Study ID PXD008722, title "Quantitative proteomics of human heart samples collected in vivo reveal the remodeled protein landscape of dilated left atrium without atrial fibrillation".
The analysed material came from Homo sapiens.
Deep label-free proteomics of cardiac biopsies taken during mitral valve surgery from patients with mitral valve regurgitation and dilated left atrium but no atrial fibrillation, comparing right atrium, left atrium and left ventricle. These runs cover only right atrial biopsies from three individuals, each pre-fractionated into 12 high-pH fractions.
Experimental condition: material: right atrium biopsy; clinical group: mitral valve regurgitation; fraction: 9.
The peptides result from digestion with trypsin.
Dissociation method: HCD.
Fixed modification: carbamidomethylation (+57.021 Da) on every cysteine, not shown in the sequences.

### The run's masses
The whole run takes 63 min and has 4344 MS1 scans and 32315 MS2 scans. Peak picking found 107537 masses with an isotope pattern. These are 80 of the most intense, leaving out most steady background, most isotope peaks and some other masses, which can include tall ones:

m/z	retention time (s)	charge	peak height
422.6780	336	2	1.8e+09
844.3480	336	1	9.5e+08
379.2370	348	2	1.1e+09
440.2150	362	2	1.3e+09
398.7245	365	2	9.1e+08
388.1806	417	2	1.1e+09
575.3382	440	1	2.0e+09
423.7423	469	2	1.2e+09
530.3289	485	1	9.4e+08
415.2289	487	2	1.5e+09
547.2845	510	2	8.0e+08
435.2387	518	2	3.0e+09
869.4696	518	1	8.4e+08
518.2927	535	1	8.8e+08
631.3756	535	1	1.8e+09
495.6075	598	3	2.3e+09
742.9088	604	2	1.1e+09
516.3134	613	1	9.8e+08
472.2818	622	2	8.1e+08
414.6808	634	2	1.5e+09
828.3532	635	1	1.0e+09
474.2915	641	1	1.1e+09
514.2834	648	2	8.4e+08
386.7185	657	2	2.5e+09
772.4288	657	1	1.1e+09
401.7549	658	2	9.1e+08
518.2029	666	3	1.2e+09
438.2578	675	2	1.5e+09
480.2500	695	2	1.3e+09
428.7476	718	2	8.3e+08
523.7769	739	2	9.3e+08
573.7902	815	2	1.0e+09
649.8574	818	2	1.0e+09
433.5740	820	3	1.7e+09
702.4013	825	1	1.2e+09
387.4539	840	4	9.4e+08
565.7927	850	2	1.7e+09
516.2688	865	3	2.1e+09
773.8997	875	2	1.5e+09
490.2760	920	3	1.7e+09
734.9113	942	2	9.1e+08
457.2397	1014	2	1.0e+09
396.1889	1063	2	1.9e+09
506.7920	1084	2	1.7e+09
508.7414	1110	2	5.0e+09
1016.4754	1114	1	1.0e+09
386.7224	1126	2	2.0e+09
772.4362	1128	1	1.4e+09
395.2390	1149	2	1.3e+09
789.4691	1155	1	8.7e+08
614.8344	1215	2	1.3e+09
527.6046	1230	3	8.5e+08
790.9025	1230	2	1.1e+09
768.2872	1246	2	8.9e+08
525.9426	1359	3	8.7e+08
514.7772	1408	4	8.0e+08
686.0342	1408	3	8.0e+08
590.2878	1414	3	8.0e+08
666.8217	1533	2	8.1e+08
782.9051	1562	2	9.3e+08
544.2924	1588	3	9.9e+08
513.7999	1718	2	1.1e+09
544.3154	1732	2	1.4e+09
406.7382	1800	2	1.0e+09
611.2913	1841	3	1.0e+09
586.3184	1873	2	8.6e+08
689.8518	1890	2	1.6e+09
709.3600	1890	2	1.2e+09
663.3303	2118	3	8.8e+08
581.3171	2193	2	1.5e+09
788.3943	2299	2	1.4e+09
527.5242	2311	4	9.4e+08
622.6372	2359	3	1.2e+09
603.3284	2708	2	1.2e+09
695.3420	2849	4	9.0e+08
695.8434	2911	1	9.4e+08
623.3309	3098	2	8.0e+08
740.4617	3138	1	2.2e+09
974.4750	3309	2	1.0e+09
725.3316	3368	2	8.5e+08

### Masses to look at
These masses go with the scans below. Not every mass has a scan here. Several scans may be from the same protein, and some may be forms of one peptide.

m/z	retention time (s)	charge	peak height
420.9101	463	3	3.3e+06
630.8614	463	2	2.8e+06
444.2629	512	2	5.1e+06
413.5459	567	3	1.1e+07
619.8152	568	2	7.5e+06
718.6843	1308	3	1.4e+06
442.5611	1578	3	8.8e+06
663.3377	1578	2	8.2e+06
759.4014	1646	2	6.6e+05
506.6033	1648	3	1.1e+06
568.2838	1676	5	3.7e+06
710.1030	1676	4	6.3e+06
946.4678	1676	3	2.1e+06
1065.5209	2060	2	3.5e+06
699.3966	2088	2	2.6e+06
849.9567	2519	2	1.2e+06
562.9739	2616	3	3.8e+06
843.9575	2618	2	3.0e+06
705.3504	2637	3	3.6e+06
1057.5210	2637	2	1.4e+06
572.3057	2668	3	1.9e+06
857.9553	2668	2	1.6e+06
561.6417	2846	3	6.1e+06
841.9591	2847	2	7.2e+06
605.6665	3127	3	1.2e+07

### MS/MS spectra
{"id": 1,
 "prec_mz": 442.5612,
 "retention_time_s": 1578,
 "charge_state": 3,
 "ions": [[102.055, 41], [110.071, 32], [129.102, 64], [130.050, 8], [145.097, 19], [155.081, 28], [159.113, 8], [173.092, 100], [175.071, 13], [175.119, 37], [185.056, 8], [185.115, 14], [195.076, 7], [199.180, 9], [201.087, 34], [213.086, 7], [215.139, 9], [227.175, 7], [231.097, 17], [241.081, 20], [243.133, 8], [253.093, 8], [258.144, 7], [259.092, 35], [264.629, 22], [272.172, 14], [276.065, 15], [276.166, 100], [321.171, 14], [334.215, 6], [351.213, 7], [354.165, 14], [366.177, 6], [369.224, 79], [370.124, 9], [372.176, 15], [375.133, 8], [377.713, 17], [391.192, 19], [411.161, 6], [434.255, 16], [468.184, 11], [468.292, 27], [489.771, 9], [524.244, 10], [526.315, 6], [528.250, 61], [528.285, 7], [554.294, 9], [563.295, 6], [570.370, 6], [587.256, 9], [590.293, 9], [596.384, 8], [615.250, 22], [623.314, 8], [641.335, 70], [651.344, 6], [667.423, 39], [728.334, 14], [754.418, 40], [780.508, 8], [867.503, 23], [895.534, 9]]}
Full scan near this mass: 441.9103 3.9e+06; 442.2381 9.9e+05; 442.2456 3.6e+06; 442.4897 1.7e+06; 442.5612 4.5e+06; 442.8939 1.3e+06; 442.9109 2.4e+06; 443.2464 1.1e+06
Possible sequences:
- AEEELLLHDTR (0.99)
From: Protein phosphatase 1 regulatory subunit 12C (PPP1R12C, Q9BZL4)
Peak labels: immonium E 102.055; immonium H 110.071; a_2 173.092; y_1 175.119; int. LL-CO 199.180; b_2 201.087; int. EL-CO 215.139; int. LL 227.175; int. EE-CO 231.097; int. EE-H2O 241.081; int. EL 243.133; int. HD 253.093; int. EE 259.092; y_4^2 264.629; y_2 276.166; y_5^2 321.171; int. EEL-H2O 354.165; int. LHD 366.177; int. EEL 372.176; y_6^2 377.713; y_3 391.192; y_7^2 434.255; y_8-H2O^2 489.771; y_4 528.250; y_9-H2O^2 554.294; y_9^2 563.295; y_5 641.335; y_6 754.418; y_7 867.503
Probable co-eluting peptide: DSAHGFLKVPPR [z=3] - y_2 272.172; y_3 369.224; b_4 411.161; b_5 468.184; y_4 468.292; y_5 596.384; b_6 615.250; b_7 728.334

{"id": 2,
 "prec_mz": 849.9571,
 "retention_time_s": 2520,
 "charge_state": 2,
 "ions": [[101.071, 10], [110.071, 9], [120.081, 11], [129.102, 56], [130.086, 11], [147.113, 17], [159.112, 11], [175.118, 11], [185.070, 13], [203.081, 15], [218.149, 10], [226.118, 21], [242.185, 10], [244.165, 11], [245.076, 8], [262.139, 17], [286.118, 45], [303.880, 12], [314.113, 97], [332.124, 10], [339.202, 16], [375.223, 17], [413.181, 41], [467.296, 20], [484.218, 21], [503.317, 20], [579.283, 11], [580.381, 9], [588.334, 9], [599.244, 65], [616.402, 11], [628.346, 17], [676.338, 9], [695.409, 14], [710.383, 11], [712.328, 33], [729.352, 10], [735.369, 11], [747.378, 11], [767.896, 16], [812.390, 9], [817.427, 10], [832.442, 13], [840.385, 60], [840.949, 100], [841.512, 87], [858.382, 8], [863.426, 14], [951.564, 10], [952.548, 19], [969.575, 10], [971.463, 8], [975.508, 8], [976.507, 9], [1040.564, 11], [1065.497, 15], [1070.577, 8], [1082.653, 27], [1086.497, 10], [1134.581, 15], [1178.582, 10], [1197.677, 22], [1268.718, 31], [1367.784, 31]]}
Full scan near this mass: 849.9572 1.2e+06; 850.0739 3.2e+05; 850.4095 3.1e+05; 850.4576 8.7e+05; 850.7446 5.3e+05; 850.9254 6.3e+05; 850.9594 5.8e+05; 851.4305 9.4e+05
Possible sequences:
- EW(ox)VADLQPQLKIDK (0.75)
- none of these (0.25)
Peak labels: immonium Q 101.071; y_1-H2O 129.102; y_1-NH3 130.086; y_1 147.113; int. QP 226.118; int. LK 242.185; y_2 262.139; b_2-H2O 314.113; b_2 332.124; int. LQP 339.202; y_3 375.223; b_3-H2O 413.181; int. PQLK 467.296; b_4-H2O 484.218; y_4 503.317; int. PQLKI 580.381; b_5-H2O 599.244; y_5 616.402; int. PQLKID 695.409; b_12-H2O^2 710.383; b_6-H2O 712.328; b_13-H2O^2 767.896; b_7-H2O 840.385; p-H2O^2 840.949; y_7 841.512; y_8-H2O 951.564; y_8-NH3 952.548; y_8 969.575; b_9-H2O 1065.497; y_9 1082.653; b_10-H2O 1178.582; y_10 1197.677; y_11 1268.718; y_12 1367.784

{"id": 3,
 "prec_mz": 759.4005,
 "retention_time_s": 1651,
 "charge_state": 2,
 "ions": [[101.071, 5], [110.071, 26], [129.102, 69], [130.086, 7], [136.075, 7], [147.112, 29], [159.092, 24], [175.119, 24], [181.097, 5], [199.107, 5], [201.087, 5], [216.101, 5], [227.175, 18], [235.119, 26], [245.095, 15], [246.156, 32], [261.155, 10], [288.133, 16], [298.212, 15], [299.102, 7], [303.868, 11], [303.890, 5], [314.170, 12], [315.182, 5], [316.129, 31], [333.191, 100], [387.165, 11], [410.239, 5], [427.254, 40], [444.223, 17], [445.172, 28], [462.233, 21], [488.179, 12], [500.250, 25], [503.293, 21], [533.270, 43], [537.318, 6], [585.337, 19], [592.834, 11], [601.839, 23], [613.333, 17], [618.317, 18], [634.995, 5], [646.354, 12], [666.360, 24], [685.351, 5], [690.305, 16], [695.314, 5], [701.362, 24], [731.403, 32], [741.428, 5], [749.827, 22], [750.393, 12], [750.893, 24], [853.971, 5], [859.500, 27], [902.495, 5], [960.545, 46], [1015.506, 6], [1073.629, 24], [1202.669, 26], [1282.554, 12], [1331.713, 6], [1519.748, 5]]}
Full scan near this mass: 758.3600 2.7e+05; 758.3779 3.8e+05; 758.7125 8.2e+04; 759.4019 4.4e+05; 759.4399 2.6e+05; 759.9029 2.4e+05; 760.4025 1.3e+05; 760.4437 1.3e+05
Possible sequences:
- WEELTKLDKEAR (0.99)
From: Synemin (SYNM, O15061)
Peak labels: immonium W 159.092; y_1 175.119; y_2 246.156; a_2 288.133; b_2 316.129; b_3 445.172; y_4 503.293; y_9^2 537.318; y_10-H2O^2 592.834; y_10^2 601.839; y_5 618.317; y_11^2 666.360; y_6 731.403; p-H2O^2 750.393; p-NH3^2 750.893; y_7 859.500; y_8 960.545; b_8 1015.506; y_9 1073.629; y_10 1202.669; y_11 1331.713

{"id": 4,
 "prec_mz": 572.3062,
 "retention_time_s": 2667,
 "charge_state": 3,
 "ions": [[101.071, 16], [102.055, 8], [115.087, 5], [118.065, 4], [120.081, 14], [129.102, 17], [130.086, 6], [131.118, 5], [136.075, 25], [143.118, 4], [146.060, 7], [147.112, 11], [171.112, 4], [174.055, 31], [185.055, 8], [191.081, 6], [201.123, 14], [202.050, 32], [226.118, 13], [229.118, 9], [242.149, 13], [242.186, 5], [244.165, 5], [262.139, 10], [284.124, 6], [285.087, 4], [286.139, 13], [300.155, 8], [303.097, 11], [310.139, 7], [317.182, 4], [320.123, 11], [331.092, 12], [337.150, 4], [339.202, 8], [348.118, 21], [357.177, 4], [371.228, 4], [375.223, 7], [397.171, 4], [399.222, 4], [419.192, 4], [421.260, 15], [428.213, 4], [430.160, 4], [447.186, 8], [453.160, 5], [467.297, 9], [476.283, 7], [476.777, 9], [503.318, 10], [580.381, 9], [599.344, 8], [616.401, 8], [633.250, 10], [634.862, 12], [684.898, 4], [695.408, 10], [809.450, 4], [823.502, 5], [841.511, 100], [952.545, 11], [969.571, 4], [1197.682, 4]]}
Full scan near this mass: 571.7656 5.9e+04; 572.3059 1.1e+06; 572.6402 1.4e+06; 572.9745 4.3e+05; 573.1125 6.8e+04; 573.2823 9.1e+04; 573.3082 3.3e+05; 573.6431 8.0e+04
Possible sequences:
- W(diox)EVADLQPQLKIDK (0.90)
From: Cytochrome b-c1 complex subunit 2, mitochondrial (UQCRC2, P22695)
Peak labels: immonium Q 101.071; immonium E 102.055; y_1-H2O 129.102; y_1-NH3 130.086; int. VA-CO 143.118; y_1 147.112; int. VA 171.112; a_1 191.081; int. EV-CO 201.123; int. QP 226.118; int. EV 229.118; int. LQ 242.149; int. LK 242.186; y_2 262.139; int. VAD 286.139; int. EVA 300.155; a_2 320.123; int. LQP 339.202; b_2 348.118; int. DLQ 357.177; y_3 375.223; int. VADL 399.222; a_3 419.192; y_7^2 421.260; int. ADLQ 428.213; b_3 447.186; int. PQLK 467.297; y_8-H2O^2 476.283; y_8-NH3^2 476.777; y_4 503.318; int. PQLKI 580.381; y_10^2 599.344; y_5 616.401; b_5 633.250; y_11^2 634.862; int. PQLKID 695.408; y_7-H2O 823.502; y_7 841.511; y_8-NH3 952.545; y_8 969.571; y_10 1197.682

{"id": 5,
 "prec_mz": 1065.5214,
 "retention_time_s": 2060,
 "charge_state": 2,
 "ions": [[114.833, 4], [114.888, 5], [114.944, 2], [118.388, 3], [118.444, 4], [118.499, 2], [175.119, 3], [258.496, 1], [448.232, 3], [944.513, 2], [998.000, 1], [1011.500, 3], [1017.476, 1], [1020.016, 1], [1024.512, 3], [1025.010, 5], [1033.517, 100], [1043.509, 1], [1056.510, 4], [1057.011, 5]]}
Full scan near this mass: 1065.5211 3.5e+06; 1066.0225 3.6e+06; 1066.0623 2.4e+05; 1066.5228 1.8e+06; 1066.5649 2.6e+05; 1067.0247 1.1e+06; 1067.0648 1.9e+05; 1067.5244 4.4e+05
Possible sequences:
- LSVTATRENM(ox)AYTVECLR (0.60)
- none of these (0.40)
From: Cytochrome b-c1 complex subunit 2, mitochondrial (UQCRC2, P22695), if the peptide is right
Peak labels: y_1 175.119; y_3 448.232; y_8 1011.500; p-CH4SO^2 1033.517; p-H2O^2 1056.510; p-NH3^2 1057.011

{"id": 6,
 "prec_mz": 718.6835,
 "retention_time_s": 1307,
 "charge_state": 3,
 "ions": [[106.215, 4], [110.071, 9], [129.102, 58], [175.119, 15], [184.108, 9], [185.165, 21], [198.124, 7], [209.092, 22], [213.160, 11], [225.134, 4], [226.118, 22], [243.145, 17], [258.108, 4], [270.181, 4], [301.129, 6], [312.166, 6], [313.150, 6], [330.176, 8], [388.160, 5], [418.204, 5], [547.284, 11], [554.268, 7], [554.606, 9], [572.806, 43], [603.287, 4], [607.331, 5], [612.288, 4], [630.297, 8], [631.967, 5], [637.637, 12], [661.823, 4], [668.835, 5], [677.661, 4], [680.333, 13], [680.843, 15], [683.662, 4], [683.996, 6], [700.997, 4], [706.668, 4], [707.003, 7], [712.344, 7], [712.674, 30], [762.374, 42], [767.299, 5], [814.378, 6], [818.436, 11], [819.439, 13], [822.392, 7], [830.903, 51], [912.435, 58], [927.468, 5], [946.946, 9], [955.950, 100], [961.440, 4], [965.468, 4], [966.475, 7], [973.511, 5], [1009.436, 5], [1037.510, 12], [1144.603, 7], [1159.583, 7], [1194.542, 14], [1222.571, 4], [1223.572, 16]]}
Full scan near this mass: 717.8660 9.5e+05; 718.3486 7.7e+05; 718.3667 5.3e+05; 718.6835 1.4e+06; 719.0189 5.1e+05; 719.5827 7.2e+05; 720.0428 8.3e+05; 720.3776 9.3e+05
Possible sequences:
- NKSYHYTDSLLQRENER as its M+1 isotope (0.99)
From: Synemin (SYNM, O15061)
Peak labels: immonium H 110.071; y_1 175.119; b_2-H2O 225.134; b_2-NH3 226.118; b_2 243.145; int. YH 301.129; b_3-H2O 312.166; b_3-NH3 313.150; b_3 330.176; int. SYH 388.160; y_3 418.204; y_9^2 572.806; b_5-H2O 612.288; b_5 630.297; y_15^3 637.637; b_11^2 661.823; y_16^3 680.333; y_11^2 680.843; p-H2O^3 712.344; p-NH3^3 712.674; y_12^2 762.374; y_6-NH3 814.378; y_13-NH3^2 822.392; y_13^2 830.903; y_14^2 912.435; y_7-NH3 927.468; y_15-H2O^2 946.946; y_15^2 955.950; b_8 1009.436; y_9 1144.603

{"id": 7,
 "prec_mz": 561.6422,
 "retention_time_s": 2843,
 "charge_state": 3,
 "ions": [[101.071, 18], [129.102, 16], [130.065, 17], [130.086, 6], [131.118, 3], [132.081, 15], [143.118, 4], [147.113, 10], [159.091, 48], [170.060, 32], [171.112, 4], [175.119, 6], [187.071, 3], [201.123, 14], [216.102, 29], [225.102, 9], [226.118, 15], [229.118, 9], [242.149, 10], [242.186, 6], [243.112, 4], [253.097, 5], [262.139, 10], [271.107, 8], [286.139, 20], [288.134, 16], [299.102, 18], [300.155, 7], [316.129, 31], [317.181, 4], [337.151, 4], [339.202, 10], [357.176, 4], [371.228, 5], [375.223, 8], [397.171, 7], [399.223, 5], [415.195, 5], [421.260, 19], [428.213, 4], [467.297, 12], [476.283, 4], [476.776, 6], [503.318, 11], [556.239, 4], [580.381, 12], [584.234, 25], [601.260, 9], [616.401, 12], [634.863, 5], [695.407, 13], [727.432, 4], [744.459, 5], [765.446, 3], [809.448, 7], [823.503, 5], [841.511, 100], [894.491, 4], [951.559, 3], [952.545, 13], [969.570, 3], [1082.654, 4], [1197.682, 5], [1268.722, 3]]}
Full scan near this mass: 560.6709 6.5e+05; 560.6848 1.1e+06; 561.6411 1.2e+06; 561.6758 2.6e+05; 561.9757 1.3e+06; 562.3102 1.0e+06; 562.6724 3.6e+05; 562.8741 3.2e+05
Relative to scan 4, the neutral mass is about 31.99 Da lighter. Shared peaks include scan 4's y_3, y_4, y_5, y_7, y_7^2, y_8, y_10 and y_11^2. Shifted by that mass: that scan's b_2 to 316.129, b_3 to 415.195, b_5 to 601.260.
Possible sequences:
- WEVADLQPQLKIDK (0.99)
From: Cytochrome b-c1 complex subunit 2, mitochondrial (UQCRC2, P22695)
Peak labels: immonium Q 101.071; y_1-H2O 129.102; y_1-NH3 130.086; int. VA-CO 143.118; y_1 147.113; immonium W 159.091; int. VA 171.112; int. AD 187.071; int. EV-CO 201.123; int. QP 226.118; int. EV 229.118; int. LQ 242.149; int. LK 242.186; y_2 262.139; int. VAD 286.139; a_2 288.134; int. EVA 300.155; b_2 316.129; int. LQP 339.202; int. DLQ 357.176; y_3 375.223; int. VADL 399.223; b_3 415.195; y_7^2 421.260; int. ADLQ 428.213; int. PQLK 467.297; y_8-H2O^2 476.283; y_8-NH3^2 476.776; y_4 503.318; int. PQLKI 580.381; b_5 601.260; y_5 616.401; y_11^2 634.863; int. PQLKID 695.407; y_6-NH3 727.432; y_6 744.459; y_7-H2O 823.503; y_7 841.511; y_8-H2O 951.559; y_8-NH3 952.545; y_8 969.570; y_9 1082.654; y_10 1197.682; y_11 1268.722

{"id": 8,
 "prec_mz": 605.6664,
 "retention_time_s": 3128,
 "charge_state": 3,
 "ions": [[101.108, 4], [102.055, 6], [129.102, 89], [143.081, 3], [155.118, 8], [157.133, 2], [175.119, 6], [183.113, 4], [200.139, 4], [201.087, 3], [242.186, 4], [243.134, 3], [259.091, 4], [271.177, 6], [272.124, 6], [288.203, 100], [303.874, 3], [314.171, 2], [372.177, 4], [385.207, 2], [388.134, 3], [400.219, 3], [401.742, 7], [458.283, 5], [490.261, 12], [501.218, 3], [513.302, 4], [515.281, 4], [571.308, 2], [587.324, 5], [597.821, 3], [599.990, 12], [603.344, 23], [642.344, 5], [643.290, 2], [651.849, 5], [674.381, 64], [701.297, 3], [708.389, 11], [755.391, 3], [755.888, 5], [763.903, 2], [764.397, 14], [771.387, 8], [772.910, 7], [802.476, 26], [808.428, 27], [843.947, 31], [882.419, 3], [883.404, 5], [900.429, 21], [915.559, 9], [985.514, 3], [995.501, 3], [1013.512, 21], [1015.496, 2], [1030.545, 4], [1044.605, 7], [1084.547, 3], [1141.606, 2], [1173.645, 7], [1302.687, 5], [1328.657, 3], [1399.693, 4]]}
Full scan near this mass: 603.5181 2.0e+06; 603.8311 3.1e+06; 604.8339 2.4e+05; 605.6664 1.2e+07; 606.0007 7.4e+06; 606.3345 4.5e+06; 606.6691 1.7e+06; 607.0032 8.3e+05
Possible sequences:
- KAAELEEELKALSDLR (0.99)
From: Protein phosphatase 1 regulatory subunit 12C (PPP1R12C, Q9BZL4)
Peak labels: a_1 101.108; immonium E 102.055; int. AA 143.081; y_1 175.119; b_2-NH3 183.113; b_2 200.139; int. AE 201.087; int. LK 242.186; int. EL 243.134; int. EE 259.091; b_3 271.177; int. AAE 272.124; y_2 288.203; int. AEL 314.171; int. ELE 372.177; int. AAEL 385.207; int. EEE 388.134; b_4 400.219; y_7^2 401.742; y_8^2 458.283; y_4 490.261; int. ELEE 501.218; b_5 513.302; b_10^2 571.308; y_10^2 587.324; b_11-H2O^2 597.821; p-NH3^3 599.990; y_5 603.344; b_6 642.344; y_11^2 651.849; y_6 674.381; y_12^2 708.389; b_14-H2O^2 755.391; b_14-NH3^2 755.888; y_13-H2O^2 763.903; b_14^2 764.397; b_7 771.387; y_13^2 772.910; y_7 802.476; y_14^2 808.428; y_15^2 843.947; b_8-H2O 882.419; b_8-NH3 883.404; b_8 900.429; y_8 915.559; a_9 985.514; b_9-H2O 995.501; b_9 1013.512; y_9 1044.605; b_10 1141.606; y_10 1173.645; y_11 1302.687

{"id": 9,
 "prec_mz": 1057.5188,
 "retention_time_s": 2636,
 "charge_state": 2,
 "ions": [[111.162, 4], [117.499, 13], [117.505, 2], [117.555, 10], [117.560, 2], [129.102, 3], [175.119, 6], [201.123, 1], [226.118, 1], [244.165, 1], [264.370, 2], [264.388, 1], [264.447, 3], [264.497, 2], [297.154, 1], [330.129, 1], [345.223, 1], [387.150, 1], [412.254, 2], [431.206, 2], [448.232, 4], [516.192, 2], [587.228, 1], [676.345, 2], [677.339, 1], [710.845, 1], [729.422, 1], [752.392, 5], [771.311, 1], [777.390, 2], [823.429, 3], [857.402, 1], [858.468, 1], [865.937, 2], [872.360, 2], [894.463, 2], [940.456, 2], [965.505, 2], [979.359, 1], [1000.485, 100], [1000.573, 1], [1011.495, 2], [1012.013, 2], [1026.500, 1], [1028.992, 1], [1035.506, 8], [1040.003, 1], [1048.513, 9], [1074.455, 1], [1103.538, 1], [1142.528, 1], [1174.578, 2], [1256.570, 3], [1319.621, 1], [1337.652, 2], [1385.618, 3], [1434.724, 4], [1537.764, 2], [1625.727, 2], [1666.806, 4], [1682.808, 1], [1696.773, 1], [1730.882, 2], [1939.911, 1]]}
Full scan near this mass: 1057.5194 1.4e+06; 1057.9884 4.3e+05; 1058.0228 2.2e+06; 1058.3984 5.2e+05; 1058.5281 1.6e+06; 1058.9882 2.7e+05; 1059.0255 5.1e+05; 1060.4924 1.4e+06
Possible sequences:
- LSVTATRENMAYTVECLR (0.99)
From: Cytochrome b-c1 complex subunit 2, mitochondrial (UQCRC2, P22695)
Peak labels: y_1 175.119; b_2 201.123; y_3-NH3 431.206; y_3 448.232; y_5 676.345; b_13-H2O^2 710.845; b_7 729.422; y_6 777.390; y_14^2 857.402; b_8 858.468; y_7 940.456; y_8 1011.495; p-H2O^2 1048.513; b_10 1103.538; y_9 1142.528; b_11 1174.578; y_10 1256.570; b_12-H2O 1319.621; b_12 1337.652; y_11 1385.618; b_14 1537.764; y_13-NH3 1625.727; b_15 1666.806; y_14-NH3 1696.773; b_17 1939.911

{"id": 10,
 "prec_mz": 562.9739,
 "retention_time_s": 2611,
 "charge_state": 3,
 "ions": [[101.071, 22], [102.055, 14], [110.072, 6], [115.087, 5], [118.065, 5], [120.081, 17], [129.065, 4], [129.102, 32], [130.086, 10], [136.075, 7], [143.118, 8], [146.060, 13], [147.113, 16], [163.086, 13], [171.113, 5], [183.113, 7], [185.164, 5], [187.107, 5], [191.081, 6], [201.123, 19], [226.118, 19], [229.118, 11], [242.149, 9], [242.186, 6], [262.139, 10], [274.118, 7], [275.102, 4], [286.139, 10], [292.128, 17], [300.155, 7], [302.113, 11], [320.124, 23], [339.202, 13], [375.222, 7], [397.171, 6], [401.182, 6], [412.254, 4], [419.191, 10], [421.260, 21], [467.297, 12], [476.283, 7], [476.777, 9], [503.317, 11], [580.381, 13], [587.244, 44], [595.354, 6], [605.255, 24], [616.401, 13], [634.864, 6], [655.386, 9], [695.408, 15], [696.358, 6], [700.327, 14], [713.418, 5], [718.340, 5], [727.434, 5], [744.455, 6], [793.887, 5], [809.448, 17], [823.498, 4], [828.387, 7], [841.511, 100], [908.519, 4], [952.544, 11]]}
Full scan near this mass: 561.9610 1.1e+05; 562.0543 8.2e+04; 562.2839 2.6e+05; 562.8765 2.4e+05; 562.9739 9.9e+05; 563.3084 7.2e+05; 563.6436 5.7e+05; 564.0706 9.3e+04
Compared with scan 7, the neutral mass is about 4.00 Da heavier. Recurring here: scan 7's y_2, y_3, y_4, y_5, y_6, y_7, y_7^2 and y_11^2. Moved by the same mass: that scan's b_2 to 320.124, b_3 to 419.191, b_5 to 605.255.
Possible sequences:
- W(kyn)EVADLQPQLKIDK (0.85)
- EW(kyn)VADLQPQLKIDK (0.05)
Two adjacent residues could be the other way round.
From: Cytochrome b-c1 complex subunit 2, mitochondrial (UQCRC2, P22695)
Peak labels, assuming the first: immonium Q 101.071; immonium E 102.055; y_1-H2O 129.102; y_1-NH3 130.086; int. VA-CO 143.118; y_1 147.113; a_1 163.086; int. VA 171.113; int. EV-CO 201.123; int. QP 226.118; int. EV 229.118; int. LQ 242.149; int. LK 242.186; y_2 262.139; int. VAD 286.139; a_2 292.128; int. EVA 300.155; b_2-H2O 302.113; b_2 320.124; int. LQP 339.202; y_3 375.222; b_3-H2O 401.182; y_7-H2O^2 412.254; b_3 419.191; y_7^2 421.260; int. PQLK 467.297; y_8-H2O^2 476.283; y_8-NH3^2 476.777; y_4 503.317; int. PQLKI 580.381; b_5-H2O 587.244; b_5 605.255; y_5 616.401; y_11^2 634.864; int. PQLKID 695.408; b_6-H2O 700.327; b_6 718.340; y_6-NH3 727.434; y_6 744.455; y_7-H2O 823.498; b_7-H2O 828.387; y_7 841.511; y_8-NH3 952.544

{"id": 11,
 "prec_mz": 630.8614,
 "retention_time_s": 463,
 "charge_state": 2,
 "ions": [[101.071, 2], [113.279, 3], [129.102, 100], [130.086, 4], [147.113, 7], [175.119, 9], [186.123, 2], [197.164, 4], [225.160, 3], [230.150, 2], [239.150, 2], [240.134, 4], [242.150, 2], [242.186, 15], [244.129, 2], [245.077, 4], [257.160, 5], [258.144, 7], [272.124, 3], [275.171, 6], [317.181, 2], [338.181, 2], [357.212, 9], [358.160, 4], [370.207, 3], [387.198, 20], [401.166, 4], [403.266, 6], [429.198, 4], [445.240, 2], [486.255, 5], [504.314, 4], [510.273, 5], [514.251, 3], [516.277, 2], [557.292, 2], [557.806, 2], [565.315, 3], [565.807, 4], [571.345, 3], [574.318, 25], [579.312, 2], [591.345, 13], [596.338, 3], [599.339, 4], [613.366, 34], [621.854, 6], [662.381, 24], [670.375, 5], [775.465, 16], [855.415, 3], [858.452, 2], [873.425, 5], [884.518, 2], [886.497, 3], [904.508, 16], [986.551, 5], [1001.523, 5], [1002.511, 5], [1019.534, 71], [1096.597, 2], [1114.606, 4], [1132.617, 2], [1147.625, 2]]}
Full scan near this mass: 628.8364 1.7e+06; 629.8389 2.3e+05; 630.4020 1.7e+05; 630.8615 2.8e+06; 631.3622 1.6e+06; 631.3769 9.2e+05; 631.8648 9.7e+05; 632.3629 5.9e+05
Possible sequences:
- LKDELASTKQK (0.99)
From: B-cell receptor-associated protein 31 (BCAP31, P51572)
Peak labels: immonium Q 101.071; y_1-H2O 129.102; y_1-NH3 130.086; y_1 147.113; b_2-NH3 225.160; int. TK 230.150; b_2 242.186; int. KD 244.129; int. DE 245.077; y_2-H2O 257.160; y_2-NH3 258.144; y_2 275.171; int. STK 317.181; b_3 357.212; int. DEL 358.160; y_3 403.266; int. DELA 429.198; int. STKQ 445.240; b_4 486.255; y_4 504.314; y_9^2 510.273; b_10^2 557.806; y_10-H2O^2 565.315; y_10-NH3^2 565.807; a_5 571.345; y_10^2 574.318; y_5 591.345; b_5 599.339; p-H2O^2 621.854; y_6 662.381; b_6 670.375; y_7 775.465; b_8 858.452; y_8-H2O 886.497; y_8 904.508; b_9 986.551; y_9-H2O 1001.523; y_9-NH3 1002.511; y_9 1019.534; b_10-H2O 1096.597; b_10 1114.606; y_10 1147.625

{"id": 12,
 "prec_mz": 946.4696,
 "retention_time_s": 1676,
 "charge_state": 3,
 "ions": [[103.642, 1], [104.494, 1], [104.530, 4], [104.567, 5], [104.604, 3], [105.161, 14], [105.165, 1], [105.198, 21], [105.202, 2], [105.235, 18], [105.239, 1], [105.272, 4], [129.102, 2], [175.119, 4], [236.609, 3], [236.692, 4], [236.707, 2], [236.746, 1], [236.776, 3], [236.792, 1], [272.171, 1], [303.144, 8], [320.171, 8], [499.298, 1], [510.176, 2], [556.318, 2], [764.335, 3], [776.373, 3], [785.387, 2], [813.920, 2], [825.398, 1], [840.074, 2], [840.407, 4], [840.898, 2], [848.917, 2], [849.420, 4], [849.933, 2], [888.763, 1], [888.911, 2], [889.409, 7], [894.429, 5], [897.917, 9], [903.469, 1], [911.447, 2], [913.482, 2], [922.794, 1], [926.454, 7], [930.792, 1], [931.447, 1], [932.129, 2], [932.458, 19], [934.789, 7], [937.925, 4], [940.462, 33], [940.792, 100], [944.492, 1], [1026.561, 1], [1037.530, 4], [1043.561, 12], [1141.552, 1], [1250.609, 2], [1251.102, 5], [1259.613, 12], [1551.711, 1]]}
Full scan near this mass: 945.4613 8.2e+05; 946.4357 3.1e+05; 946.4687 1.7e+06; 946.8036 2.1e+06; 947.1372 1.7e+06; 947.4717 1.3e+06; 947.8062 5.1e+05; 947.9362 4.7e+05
Possible sequences:
- YRPSMEGYRAPSRQDVYGPQPQVR (0.90)
From: Catenin delta-1 (CTNND1, O60716)
Peak labels: y_1 175.119; b_2-NH3 303.144; b_2 320.171; y_4 499.298; b_6 764.335; b_13^2 776.373; y_14^2 813.920; y_22^3 840.074; b_14^2 840.407; b_15-H2O^2 888.911; b_15-NH3^2 889.409; b_15^2 897.917; p-H2O^3 940.462; p-NH3^3 940.792; y_8 944.492; y_18^2 1037.530; y_9 1043.561; y_10-NH3 1141.552; y_22-H2O^2 1250.609; y_22-NH3^2 1251.102; y_22^2 1259.613

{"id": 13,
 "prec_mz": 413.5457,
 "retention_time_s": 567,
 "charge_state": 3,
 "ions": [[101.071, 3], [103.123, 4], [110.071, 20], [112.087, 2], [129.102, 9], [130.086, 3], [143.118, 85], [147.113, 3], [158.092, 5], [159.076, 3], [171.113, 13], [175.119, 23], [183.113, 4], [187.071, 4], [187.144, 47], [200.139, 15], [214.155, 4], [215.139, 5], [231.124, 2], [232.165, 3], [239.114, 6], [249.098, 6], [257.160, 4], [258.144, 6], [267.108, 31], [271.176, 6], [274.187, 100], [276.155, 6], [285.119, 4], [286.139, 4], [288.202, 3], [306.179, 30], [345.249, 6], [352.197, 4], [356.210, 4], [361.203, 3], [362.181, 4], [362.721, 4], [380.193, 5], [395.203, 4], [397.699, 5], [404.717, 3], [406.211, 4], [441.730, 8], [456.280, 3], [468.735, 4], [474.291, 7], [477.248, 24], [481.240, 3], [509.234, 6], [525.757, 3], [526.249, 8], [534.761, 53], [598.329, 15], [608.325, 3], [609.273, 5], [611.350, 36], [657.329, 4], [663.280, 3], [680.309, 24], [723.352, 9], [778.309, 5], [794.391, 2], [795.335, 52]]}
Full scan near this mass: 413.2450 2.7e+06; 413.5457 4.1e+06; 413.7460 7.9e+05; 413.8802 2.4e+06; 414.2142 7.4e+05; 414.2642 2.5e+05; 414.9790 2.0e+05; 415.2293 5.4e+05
Possible sequences:
- GLDAAHERDVR (0.99)
From: Synemin (SYNM, O15061)
Peak labels: immonium H 110.071; immonium R-NH3 112.087; a_2 143.118; y_1-NH3 158.092; int. DA-CO 159.076; b_2 171.113; y_1 175.119; int. DA 187.071; int. HE-CO 239.114; int. HE-H2O 249.098; y_2-NH3 257.160; a_3 258.144; int. HE 267.108; y_2 274.187; b_3 286.139; y_6-NH3^2 397.699; y_6^2 406.211; y_7^2 441.730; y_8-NH3^2 468.735; y_8^2 477.248; y_9-H2O^2 525.757; y_9-NH3^2 526.249; y_9^2 534.761; y_5-NH3 657.329; y_6-NH3 794.391

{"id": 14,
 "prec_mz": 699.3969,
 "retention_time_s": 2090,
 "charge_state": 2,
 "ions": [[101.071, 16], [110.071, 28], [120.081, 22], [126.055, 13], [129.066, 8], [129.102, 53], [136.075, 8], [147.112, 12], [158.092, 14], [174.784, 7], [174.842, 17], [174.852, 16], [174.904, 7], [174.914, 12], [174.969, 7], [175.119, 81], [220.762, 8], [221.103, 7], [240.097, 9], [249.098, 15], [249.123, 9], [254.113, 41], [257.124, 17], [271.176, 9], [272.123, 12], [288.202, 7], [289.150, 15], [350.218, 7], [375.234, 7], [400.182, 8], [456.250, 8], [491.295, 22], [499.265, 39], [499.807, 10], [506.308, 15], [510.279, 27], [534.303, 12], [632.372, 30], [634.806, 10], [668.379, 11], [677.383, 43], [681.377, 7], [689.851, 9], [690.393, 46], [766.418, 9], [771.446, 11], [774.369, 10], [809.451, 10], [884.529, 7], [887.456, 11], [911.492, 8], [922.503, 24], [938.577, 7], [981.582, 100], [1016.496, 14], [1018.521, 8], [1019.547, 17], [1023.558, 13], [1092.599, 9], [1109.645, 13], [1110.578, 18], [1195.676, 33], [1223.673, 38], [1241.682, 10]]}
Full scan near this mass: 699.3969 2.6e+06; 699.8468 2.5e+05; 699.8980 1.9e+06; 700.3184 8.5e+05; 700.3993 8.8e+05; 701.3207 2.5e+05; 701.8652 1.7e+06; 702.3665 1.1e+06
Possible sequences:
- (ac)-TQQPLRGVTSLR (0.99)
From: WD repeat domain phosphoinositide-interacting protein 4 (WDR45, Q9Y484)
Peak labels: immonium Q 101.071; y_1-NH3 158.092; y_1 175.119; b_2-H2O 254.113; int. QQ 257.124; y_2-NH3 271.176; b_2 272.123; y_2 288.202; y_3 375.234; b_3 400.182; y_9-NH3^2 491.295; y_9^2 499.807; y_6 632.372; p-H2O^2 690.393; b_6 766.418; y_7-NH3 771.446; y_8-NH3 884.529; b_8 922.503; y_9-NH3 981.582; b_9 1023.558; y_10-NH3 1109.645; b_10 1110.578; a_11 1195.676; b_11 1223.673

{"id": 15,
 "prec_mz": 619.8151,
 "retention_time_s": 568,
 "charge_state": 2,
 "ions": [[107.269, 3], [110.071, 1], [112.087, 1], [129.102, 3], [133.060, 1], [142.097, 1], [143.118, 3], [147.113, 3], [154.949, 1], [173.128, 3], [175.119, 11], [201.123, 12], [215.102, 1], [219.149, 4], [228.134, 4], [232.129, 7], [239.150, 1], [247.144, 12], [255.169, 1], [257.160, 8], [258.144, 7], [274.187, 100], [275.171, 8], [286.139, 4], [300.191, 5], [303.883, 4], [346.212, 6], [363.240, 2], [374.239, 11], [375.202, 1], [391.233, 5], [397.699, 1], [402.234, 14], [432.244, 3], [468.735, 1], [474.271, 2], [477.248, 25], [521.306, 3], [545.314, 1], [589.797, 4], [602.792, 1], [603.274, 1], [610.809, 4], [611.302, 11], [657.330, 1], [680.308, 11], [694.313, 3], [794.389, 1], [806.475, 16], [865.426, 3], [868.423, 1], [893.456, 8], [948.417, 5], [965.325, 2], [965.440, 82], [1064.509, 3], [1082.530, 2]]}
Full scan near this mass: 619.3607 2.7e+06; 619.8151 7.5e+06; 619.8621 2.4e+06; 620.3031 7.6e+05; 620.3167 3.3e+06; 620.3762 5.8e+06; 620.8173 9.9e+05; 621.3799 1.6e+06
Same neutral mass as scan 13, in a different charge state and at about the same time. The peaks in common include scan 13's b_3, y_1, y_2 and y_8^2.
Possible sequences:
- GLDAAHERDVR (0.90)
From: Synemin (SYNM, O15061)
Peak labels: immonium H 110.071; immonium R-NH3 112.087; a_2 143.118; y_1 175.119; int. DV 215.102; y_2-NH3 257.160; a_3 258.144; y_2 274.187; b_3 286.139; y_6-NH3^2 397.699; y_8-NH3^2 468.735; y_8^2 477.248; y_4 545.314; p-H2O^2 610.809; p-NH3^2 611.302; y_5-NH3 657.330; b_7 694.313; y_6-NH3 794.389; y_7-NH3 865.426; b_9-NH3 948.417; b_9 965.440; b_10 1064.509

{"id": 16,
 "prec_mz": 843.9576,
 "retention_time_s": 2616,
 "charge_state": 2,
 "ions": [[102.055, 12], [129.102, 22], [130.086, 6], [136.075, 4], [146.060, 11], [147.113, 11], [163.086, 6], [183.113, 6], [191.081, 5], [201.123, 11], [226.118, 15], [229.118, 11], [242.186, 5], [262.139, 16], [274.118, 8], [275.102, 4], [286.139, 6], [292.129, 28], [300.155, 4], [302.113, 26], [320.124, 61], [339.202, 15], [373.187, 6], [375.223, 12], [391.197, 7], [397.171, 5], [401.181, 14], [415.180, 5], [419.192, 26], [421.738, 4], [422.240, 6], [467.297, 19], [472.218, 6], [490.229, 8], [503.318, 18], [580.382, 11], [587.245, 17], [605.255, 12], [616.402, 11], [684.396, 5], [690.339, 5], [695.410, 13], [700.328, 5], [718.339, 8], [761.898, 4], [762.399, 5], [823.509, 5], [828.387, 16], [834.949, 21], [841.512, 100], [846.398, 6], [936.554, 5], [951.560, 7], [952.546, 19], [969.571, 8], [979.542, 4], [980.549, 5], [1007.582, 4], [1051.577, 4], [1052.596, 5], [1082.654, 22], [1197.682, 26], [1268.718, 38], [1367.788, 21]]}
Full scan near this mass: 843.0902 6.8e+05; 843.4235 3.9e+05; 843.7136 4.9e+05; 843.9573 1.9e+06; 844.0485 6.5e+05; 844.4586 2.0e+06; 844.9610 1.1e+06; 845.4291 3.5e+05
Possible sequences:
- EW(kyn)VADLQPQLKIDK (0.50)
- W(kyn)EVADLQPQLKIDK (0.25)
- none of these (0.25)
Two adjacent residues could be the other way round.
Peak labels, assuming the first: a_1 102.055; y_1-H2O 129.102; y_1-NH3 130.086; y_1 147.113; int. DL-CO 201.123; int. QP 226.118; int. DL 229.118; int. LK 242.186; y_2 262.139; int. VAD 286.139; a_2 292.129; int. ADL 300.155; b_2-H2O 302.113; b_2 320.124; int. LQP 339.202; y_3 375.223; a_3 391.197; b_3-H2O 401.181; b_3 419.192; int. PQLK 467.297; b_4-H2O 472.218; b_4 490.229; y_4 503.318; int. PQLKI 580.382; b_5-H2O 587.245; b_5 605.255; y_5 616.402; y_12^2 684.396; a_6 690.339; int. PQLKID 695.410; b_6-H2O 700.328; b_6 718.339; b_13-H2O^2 761.898; b_13-H2O^2 isotope 762.399; y_7-H2O 823.509; b_7-H2O 828.387; p-H2O^2 834.949; y_7 841.512; b_7 846.398; y_8-H2O 951.560; y_8-NH3 952.546; y_8 969.571; y_9 1082.654; y_10 1197.682; y_11 1268.718; y_12 1367.788

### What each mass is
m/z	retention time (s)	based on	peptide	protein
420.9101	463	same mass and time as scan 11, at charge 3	LKDELASTKQK	BCAP31
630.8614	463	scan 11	LKDELASTKQK	BCAP31
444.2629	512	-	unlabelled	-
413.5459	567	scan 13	GLDAAHERDVR	SYNM
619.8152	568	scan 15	GLDAAHERDVR	SYNM
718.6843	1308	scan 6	NKSYHYTDSLLQRENER as its M+1 isotope	SYNM
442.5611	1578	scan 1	AEEELLLHDTR	PPP1R12C
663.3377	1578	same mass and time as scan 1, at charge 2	AEEELLLHDTR	PPP1R12C
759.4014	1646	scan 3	WEELTKLDKEAR	SYNM
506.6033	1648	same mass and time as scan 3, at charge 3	WEELTKLDKEAR	SYNM
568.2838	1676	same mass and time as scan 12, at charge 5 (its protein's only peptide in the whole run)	YRPSMEGYRAPSRQDVYGPQPQVR	CTNND1 (rests on one peptide)
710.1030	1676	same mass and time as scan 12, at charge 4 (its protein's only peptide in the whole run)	YRPSMEGYRAPSRQDVYGPQPQVR	CTNND1 (rests on one peptide)
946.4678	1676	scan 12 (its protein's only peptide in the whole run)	YRPSMEGYRAPSRQDVYGPQPQVR	CTNND1 (rests on one peptide)
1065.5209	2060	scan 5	LSVTATRENM(ox)AYTVECLR (uncertain)	UQCRC2, if the peptide is right
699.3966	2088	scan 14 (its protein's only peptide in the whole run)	(ac)-TQQPLRGVTSLR	WDR45 (rests on one peptide)
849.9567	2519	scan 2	EW(ox)VADLQPQLKIDK (uncertain)	-
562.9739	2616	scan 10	W(kyn)EVADLQPQLKIDK	UQCRC2
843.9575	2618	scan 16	EW(kyn)VADLQPQLKIDK (only a guess)	-
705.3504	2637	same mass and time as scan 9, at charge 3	LSVTATRENMAYTVECLR	UQCRC2
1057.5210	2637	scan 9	LSVTATRENMAYTVECLR	UQCRC2
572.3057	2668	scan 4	W(diox)EVADLQPQLKIDK	UQCRC2
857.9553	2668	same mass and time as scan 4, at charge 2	W(diox)EVADLQPQLKIDK	UQCRC2
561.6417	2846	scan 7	WEVADLQPQLKIDK	UQCRC2
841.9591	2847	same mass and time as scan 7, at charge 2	WEVADLQPQLKIDK	UQCRC2
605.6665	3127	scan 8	KAAELEEELKALSDLR	PPP1R12C

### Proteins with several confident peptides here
- Scans 1 and 8: 2 peptides of Protein phosphatase 1 regulatory subunit 12C (PPP1R12C, Q9BZL4). These scans cover residues 200-210 and 745-760 of its 782 residues.
- Scans 3, 6, 13 and 15: 3 peptides of Synemin (SYNM, O15061). These scans cover residues 143-153, 339-355 and 539-550 of its 1565 residues.
- Scans 4, 7, 9 and 10: 2 peptides of Cytochrome b-c1 complex subunit 2, mitochondrial (UQCRC2, P22695). These scans cover residues 110-127 and 149-162 of its 453 residues. Scan 5 may belong here too.